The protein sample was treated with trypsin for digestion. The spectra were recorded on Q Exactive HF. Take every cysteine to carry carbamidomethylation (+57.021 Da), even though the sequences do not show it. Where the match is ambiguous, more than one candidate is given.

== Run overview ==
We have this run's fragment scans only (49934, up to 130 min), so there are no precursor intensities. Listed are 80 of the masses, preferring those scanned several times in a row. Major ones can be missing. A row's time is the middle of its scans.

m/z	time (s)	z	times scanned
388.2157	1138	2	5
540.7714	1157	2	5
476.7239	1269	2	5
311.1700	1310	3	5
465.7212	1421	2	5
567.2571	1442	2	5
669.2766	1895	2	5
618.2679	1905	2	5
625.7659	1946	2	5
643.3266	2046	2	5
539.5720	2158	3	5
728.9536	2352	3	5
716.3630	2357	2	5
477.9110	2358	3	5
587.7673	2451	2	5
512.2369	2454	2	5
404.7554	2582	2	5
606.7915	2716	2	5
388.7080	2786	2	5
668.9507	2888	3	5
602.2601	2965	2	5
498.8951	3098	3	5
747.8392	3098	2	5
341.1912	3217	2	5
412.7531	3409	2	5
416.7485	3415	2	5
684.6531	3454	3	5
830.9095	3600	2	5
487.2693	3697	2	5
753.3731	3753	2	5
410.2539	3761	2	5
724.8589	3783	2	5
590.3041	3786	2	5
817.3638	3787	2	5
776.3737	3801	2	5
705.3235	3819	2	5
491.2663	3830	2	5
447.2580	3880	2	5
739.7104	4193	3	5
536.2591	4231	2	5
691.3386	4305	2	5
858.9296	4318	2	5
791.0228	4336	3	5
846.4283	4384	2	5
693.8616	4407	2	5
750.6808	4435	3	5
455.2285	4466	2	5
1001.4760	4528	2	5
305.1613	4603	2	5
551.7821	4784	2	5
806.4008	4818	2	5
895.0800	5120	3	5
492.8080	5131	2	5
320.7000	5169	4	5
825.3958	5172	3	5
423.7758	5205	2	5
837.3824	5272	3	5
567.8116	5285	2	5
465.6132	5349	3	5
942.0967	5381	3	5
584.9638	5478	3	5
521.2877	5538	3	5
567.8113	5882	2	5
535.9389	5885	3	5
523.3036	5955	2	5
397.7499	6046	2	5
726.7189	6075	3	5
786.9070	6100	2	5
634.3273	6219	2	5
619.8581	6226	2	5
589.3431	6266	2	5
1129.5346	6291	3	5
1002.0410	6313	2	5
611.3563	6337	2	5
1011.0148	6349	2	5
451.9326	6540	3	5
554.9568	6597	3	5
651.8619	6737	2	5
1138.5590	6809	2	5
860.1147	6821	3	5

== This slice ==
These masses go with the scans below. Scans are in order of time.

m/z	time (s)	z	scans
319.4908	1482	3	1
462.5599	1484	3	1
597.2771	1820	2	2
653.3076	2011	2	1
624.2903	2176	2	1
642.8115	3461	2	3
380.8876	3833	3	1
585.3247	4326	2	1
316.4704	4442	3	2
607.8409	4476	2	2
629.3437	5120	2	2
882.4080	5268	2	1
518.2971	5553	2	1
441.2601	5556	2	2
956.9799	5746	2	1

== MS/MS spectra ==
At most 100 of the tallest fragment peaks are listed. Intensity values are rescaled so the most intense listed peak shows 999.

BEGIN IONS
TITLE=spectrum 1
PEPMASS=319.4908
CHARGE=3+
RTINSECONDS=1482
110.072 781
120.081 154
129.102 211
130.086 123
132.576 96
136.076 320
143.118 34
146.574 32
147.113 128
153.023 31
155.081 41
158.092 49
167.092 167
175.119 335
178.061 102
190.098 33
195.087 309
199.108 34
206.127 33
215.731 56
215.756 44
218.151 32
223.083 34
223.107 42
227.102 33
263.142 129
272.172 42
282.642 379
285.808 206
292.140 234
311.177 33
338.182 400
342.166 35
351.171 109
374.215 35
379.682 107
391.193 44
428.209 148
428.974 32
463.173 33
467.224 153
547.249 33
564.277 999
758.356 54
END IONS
Labelled peaks:
y4	564.277
imm H	110.072
y2	338.182
y4++	282.642
y1	175.119
imm Y	136.076
GH internal	195.087
PGH internal	292.140
y7+++	285.808
GH-CO internal	167.092
y3	467.224
y7++	428.209
y5++	351.171
y6++	379.682
y6	758.356
y1-NH3	158.092
PG internal	155.081
y5-H2O++	342.166
b2	199.108
PE internal	227.102
y4-NH3	547.249
Hits: {"TPGHPEYR": 0.99}

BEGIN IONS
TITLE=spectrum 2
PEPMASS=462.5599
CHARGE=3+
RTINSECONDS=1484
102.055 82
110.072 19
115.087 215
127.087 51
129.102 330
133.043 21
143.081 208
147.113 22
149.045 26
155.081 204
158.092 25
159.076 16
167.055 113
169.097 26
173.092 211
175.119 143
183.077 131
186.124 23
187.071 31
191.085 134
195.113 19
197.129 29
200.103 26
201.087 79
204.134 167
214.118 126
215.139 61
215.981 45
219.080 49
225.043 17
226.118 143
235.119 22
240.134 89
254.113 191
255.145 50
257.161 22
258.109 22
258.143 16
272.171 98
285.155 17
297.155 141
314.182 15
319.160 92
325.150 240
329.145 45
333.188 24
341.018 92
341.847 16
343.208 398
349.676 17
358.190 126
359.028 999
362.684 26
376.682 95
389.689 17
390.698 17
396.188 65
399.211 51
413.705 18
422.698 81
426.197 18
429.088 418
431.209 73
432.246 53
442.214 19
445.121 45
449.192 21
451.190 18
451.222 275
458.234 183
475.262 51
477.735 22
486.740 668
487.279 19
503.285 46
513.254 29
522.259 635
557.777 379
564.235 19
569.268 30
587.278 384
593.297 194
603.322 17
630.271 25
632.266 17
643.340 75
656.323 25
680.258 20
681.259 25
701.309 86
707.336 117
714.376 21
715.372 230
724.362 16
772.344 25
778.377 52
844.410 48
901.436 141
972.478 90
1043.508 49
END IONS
Labelled peaks:
y9++	486.740
y10++	522.259
y3	343.208
y5	587.278
y11++	557.777
y8++	451.222
b4-H2O	325.150
y6	715.372
AA-CO internal	115.087
a2	173.092
AA internal	143.081
y12++	593.297
b3-H2O	254.113
y4	458.234
y1	175.119
y8	901.436
b2-H2O	183.077
AAA internal	214.118
y6++	358.190
y2	272.171
y9	972.478
EK-H2O internal	240.134
a1	102.055
b2	201.087
b5-H2O	396.188
y2-NH3	255.145
y10	1043.508
y7	844.410
AAGE internal	329.145
GE internal	187.071
y5-H2O	569.268
y10-H2O++	513.254
AAG internal	200.103
AP internal	169.097
y1-NH3	158.092
y9-H2O++	477.735
AGE internal	258.109
y8-H2O++	442.214
y7-H2O++	413.705
y6-NH3++	349.676
AAAA internal	285.155
GE-CO internal	159.076
EK internal	258.143
Hits: {"EAAAAAGEKEDAPR": 0.99}
Likely co-fragmented peptide: M[Oxidation]AGM[Oxidation]AIDGK, 2+, precursor 463.21. Ions: y1 147.113, y2 204.134, b2 219.080, y3 319.160, y4 432.246, y5 503.285, y7 707.336, y8 778.377

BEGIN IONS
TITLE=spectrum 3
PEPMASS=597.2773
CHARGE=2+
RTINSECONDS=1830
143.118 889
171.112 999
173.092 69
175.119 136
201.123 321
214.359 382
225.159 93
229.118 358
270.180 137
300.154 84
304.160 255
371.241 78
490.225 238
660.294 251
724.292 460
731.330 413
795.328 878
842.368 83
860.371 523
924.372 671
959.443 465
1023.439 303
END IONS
Labelled peaks:
b2	171.112
a2	143.118
y7	795.328
y8	924.372
y8-CH4SO	860.371
y9-CH4SO	959.443
y6	724.292
y7-CH4SO	731.330
VE internal	229.118
VE-CO internal	201.123
y9	1023.439
y2	304.160
y6-CH4SO	660.294
y4	490.225
b3	270.180
y1	175.119
VEA internal	300.154
Hits: {"AVVEASM[Oxidation]GEER": 0.99}

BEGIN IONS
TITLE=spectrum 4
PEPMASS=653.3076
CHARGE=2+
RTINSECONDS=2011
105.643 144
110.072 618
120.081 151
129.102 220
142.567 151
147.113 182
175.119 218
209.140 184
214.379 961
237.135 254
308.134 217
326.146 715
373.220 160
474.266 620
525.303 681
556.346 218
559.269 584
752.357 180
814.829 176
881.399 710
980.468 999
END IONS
Labelled peaks:
y8	980.468
b3	326.146
y7	881.399
y4	474.266
imm H	110.072
y9++	559.269
HV internal	237.135
y1	175.119
b3-H2O	308.134
HV-CO internal	209.140
y6	752.357
y3	373.220
Hits: {"TSHVEYDTPTR": 0.99}

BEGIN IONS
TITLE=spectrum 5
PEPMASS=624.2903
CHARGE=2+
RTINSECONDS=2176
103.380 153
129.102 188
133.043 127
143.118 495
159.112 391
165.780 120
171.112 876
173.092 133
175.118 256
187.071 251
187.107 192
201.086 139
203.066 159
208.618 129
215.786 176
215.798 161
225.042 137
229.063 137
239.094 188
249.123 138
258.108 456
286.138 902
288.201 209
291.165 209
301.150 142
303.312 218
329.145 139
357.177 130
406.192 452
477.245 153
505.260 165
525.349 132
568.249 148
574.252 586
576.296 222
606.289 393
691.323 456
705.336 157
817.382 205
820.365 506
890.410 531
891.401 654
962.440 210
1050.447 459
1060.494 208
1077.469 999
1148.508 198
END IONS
Labelled peaks:
y11	1077.469
b3	286.138
b2	171.112
y9	891.401
y8	820.365
a2	143.118
ADA internal	258.108
y7	691.323
y4	406.192
AD internal	187.071
y6	576.296
y10	962.440
y3	291.165
y12	1148.508
y2-NH3	187.107
y1-H2O	129.102
y5	505.260
DS internal	203.066
ADAA internal	329.145
AE internal	201.086
AE-CO internal	173.092
b4	357.177
Hits: {"VADAAEDAVDSGK": 0.99}

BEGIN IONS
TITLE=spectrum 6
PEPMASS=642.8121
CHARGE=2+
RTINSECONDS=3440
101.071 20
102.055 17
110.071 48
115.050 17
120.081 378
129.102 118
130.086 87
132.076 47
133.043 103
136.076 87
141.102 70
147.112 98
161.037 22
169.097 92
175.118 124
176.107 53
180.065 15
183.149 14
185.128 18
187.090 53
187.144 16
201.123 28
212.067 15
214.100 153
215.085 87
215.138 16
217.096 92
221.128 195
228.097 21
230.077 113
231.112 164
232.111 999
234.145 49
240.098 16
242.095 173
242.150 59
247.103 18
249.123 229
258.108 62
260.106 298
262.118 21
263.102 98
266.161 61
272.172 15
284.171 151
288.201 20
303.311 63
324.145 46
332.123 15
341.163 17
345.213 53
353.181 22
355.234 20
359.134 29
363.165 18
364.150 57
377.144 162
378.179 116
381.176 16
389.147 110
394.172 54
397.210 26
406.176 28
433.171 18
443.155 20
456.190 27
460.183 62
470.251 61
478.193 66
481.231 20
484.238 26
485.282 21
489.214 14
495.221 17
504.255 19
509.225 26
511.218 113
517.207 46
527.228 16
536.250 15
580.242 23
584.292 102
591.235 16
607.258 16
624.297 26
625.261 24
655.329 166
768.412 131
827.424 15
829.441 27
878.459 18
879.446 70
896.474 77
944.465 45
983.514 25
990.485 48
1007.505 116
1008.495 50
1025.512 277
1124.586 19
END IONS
Labelled peaks:
a2	232.111
b2	260.106
y8	1025.512
b2-H2O	242.095
y5	655.329
y2	284.171
y6	768.412
y1-H2O	129.102
y8-H2O	1007.505
b3	389.147
a1	133.043
y4	584.292
y1	147.112
y1-NH3	130.086
y7	896.474
y7-NH3	879.446
EQ internal	258.108
y3	470.251
y2-H2O	266.161
QL internal	242.150
y8-NH3	1008.495
imm H	110.071
b4	517.207
WH internal	324.145
ANWH internal	509.225
imm Q	101.071
y9	1124.586
y8-H2O++	504.255
LA internal	185.128
imm E	102.055
EQ-H2O internal	240.098
a4	489.214
Hits: {"CVEQLANWHK": 0.99}

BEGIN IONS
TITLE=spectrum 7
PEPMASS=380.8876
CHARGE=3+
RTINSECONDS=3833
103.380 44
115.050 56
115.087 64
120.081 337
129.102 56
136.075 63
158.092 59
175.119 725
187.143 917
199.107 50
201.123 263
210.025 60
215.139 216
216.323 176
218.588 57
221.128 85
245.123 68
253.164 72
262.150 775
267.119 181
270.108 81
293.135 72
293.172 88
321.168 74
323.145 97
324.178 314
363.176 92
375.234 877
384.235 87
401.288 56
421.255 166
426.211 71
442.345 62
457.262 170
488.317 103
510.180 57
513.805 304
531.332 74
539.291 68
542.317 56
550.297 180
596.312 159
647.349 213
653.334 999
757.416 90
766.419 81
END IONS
Labelled peaks:
b7	653.334
y3	375.234
y2	262.150
y1	175.119
y9++	513.805
LS internal	201.123
y8++	457.262
y4	488.317
y7	757.416
y5-H2O++	293.172
b4	384.235
PGD internal	270.108
b8	766.419
RPGD internal	426.211
y2-NH3	245.123
y1-NH3	158.092
b2	115.050
y10++	542.317
Hits: {"GGLRPGDILSR": 0.99}

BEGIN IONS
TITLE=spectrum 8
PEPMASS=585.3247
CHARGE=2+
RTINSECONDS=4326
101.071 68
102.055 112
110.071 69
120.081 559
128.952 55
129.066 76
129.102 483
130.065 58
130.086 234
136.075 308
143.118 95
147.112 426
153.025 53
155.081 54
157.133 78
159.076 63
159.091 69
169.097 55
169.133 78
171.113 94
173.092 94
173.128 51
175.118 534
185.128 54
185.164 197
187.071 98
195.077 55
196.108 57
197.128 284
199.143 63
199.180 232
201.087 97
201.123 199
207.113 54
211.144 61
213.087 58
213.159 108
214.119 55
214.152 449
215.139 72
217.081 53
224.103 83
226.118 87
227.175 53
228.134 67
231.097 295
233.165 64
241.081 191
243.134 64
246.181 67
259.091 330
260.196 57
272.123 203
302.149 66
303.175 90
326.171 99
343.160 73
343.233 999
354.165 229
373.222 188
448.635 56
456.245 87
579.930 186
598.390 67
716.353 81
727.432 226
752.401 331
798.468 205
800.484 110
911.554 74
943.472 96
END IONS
Labelled peaks:
y3	343.233
y1-H2O	129.102
y1	147.112
b2	259.091
a2	231.097
y1-NH3	130.086
b3-H2O	354.165
y7	727.432
y8	798.468
AEA internal	272.123
b2-H2O	241.081
a1	102.055
y9	911.554
AEAA internal	343.160
y6	598.390
y2	246.181
Hits: {"EELAEAAIPVK": 0.99}

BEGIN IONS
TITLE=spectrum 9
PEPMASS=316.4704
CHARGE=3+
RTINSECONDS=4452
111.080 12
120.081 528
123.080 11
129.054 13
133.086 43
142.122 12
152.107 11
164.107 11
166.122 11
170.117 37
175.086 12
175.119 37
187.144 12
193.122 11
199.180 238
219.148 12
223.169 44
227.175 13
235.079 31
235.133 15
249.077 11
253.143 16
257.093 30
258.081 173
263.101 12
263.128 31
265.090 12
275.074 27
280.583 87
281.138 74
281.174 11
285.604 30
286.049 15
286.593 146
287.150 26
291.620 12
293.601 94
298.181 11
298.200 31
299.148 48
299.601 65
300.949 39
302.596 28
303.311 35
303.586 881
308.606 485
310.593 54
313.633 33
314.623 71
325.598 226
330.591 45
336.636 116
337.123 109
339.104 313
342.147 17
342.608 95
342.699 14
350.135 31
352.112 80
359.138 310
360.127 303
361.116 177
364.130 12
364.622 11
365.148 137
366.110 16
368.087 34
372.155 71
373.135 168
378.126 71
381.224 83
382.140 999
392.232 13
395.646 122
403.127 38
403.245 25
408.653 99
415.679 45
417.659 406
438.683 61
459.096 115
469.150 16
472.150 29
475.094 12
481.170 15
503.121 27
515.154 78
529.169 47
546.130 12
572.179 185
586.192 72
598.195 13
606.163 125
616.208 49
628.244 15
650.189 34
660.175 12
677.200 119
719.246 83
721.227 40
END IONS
Labelled peaks: no ion series assigned
Hits: unknown

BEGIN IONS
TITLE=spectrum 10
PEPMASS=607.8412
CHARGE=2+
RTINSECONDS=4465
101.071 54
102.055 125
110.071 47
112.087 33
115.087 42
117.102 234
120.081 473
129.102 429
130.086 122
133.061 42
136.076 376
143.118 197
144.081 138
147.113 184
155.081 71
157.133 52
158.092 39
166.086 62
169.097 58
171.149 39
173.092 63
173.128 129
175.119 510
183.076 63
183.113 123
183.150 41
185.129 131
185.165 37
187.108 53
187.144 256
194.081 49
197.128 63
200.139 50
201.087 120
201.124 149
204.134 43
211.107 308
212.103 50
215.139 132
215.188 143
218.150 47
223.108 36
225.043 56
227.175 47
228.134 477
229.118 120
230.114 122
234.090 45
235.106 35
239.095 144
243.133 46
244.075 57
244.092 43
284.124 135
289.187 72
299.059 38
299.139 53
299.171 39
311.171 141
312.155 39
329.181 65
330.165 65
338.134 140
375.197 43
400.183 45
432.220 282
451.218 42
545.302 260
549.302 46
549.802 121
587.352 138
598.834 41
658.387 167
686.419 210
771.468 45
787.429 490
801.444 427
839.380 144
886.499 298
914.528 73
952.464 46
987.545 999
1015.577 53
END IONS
Labelled peaks:
y9	987.545
y1	175.119
y7	787.429
b2	228.134
b2-NH3	211.107
y8	886.499
y4	432.220
y5	545.302
y6	658.387
b3-H2O	311.171
imm E	102.055
TVE internal	330.165
b3	329.181
imm Q	101.071
a2	200.139
y10-H2O++	549.302
y3	375.197
precursor-H2O++	598.834
b3-NH3	312.155
y1-NH3	158.092
imm R-NH3	112.087
Hits: {"VQTVELLGAER": 0.99}

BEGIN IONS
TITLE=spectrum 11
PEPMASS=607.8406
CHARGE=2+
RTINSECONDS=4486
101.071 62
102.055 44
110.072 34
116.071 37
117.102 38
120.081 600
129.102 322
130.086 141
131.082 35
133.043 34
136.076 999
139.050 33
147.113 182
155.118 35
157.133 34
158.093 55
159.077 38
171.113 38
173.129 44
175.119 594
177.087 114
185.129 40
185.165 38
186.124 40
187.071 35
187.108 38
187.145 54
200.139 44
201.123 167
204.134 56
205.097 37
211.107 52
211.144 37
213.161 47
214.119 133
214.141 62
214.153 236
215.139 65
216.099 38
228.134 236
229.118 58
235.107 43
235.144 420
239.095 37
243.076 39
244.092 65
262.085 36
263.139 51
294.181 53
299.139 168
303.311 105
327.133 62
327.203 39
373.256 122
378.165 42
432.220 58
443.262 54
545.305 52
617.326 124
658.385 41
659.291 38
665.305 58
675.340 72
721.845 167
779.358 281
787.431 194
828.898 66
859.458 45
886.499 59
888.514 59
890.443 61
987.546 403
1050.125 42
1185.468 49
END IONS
Same precursor as scan 10 and at about the same time. Shared peaks include scan 10's b2, y1, y4, y5, y6, y7, y8 and y9.
Labelled peaks:
y1	175.119
y9	987.546
b2	228.134
y7	787.431
imm Q	101.071
y8	886.499
y4	432.220
y1-NH3	158.093
b2-NH3	211.107
y5	545.305
a2	200.139
imm E	102.055
y6	658.385
Hits: {"VQTVELLGAER": 0.99}

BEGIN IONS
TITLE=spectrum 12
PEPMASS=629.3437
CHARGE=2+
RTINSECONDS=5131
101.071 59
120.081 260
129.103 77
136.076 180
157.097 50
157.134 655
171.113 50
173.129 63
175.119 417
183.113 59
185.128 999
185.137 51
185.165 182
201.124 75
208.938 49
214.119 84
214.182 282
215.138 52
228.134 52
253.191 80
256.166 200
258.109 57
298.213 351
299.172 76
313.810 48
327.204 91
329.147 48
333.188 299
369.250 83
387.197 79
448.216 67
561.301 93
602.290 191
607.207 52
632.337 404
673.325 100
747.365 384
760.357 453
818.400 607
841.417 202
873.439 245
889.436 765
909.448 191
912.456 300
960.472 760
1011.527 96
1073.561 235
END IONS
Labelled peaks:
b2	185.128
y9	889.436
y10	960.472
a2	157.134
y8	818.400
y1	175.119
y6	632.337
y7	747.365
b3	298.213
y3	333.188
y11	1073.561
LAA internal	256.166
y5	561.301
LAAA internal	327.204
AAA internal	214.119
b4	369.250
y4	448.216
AAD internal	258.109
AAAD internal	329.147
Hits: {"ALLAAADALDASR": 0.99}

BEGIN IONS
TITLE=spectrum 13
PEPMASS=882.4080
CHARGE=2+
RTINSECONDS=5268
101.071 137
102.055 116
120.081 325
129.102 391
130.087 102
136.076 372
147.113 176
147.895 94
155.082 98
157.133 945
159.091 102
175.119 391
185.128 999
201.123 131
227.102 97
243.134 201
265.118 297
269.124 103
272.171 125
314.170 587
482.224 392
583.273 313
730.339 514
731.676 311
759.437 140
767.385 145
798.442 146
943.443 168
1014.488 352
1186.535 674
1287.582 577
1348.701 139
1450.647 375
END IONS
Labelled peaks:
b2	185.128
a2	157.133
y11	1186.535
b3	314.170
y12	1287.582
y6	730.339
y4	482.224
y1-H2O	129.102
y13	1450.647
imm Y	136.076
y9	1014.488
imm F	120.081
y5	583.273
YT internal	265.118
LE internal	243.134
y1	147.113
y8	943.443
imm E	102.055
y1-NH3	130.087
Hits: {"ALEYTGDANVFTGYDK": 0.99}

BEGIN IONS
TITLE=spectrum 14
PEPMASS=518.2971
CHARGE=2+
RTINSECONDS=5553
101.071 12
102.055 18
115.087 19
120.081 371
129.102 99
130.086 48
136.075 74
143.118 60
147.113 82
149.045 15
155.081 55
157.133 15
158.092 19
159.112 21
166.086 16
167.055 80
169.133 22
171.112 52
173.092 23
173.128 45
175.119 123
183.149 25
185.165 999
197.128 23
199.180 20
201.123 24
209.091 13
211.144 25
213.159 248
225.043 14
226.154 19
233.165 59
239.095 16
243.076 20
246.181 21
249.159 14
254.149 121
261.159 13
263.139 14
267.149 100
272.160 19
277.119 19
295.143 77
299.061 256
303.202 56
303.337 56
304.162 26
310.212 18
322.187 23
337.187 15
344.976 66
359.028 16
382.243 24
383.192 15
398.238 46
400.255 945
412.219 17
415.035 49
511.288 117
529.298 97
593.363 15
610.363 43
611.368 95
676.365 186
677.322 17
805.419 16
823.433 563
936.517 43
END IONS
Labelled peaks:
a2	185.165
y4	400.255
y7	823.433
imm F	120.081
b2	213.159
y6	676.365
PGV internal	254.149
y5-H2O	511.288
FF-CO internal	267.149
y1-H2O	129.102
y5	529.298
y1	147.113
FF internal	295.143
IF-CO internal	233.165
y3	303.202
PG internal	155.081
y1-NH3	130.086
y8	936.517
y4-H2O	382.243
y2	246.181
FE internal	277.119
imm E	102.055
y7++	412.219
y7-H2O	805.419
EPGV internal	383.192
IF internal	261.159
Hits: {"VIFFEPGVK": 0.99}

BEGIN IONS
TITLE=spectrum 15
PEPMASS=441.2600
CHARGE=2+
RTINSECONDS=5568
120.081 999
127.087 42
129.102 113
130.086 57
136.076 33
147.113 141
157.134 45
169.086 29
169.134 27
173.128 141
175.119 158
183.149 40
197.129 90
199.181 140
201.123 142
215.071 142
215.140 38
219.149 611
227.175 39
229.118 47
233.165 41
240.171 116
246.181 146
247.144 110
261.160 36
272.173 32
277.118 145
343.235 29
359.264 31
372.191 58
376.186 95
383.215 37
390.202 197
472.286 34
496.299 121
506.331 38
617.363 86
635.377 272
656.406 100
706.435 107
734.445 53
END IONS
Labelled peaks:
imm F	120.081
a2	219.149
y5	635.377
EFL internal	390.202
y2	246.181
EF internal	277.118
VE-CO internal	201.123
y1	147.113
y1-H2O	129.102
b2	247.144
b3	376.186
y5-H2O	617.363
EFL-H2O internal	372.191
y1-NH3	130.086
y6	734.445
VE internal	229.118
FL-CO internal	233.165
y4	506.331
FL internal	261.160
y3	359.264
Hits: {"FVEFLVK": 0.99}

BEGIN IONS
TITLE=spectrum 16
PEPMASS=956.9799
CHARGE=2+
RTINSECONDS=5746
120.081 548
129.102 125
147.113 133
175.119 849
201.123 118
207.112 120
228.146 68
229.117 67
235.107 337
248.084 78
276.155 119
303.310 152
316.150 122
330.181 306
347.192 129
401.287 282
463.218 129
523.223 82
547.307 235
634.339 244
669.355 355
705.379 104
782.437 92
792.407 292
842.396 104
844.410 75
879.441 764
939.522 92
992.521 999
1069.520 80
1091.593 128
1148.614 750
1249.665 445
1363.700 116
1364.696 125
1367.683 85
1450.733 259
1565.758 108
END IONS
Labelled peaks:
y10	992.521
y9	879.441
y12	1148.614
imm F	120.081
y13	1249.665
b2	235.107
b3-H2O	330.181
y8	792.407
y15	1450.733
y6	634.339
y5	547.307
y1	147.113
y3	347.192
b4	463.218
y11	1091.593
y14 isotope	1364.696
y1-H2O	129.102
SLD internal	316.150
a2	207.112
y2	276.155
SL internal	201.123
y14	1363.700
y16	1565.758
y7	705.379
LD internal	229.117
Hits: {"FSLDSNTGVLSSASSLAEK": 0.99}

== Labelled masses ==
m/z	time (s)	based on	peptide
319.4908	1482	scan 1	TPGHPEYR
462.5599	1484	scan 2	EAAAAAGEKEDAPR
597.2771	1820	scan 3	AVVEASM[Oxidation]GEER
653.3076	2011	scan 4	TSHVEYDTPTR
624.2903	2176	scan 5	VADAAEDAVDSGK
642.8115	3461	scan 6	CVEQLANWHK
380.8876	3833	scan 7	GGLRPGDILSR
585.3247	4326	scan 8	EELAEAAIPVK
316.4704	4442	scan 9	unassigned
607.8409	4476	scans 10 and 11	VQTVELLGAER
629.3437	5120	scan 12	ALLAAADALDASR
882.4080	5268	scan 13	ALEYTGDANVFTGYDK
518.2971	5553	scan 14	VIFFEPGVK
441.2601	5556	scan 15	FVEFLVK
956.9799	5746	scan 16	FSLDSNTGVLSSASSLAEK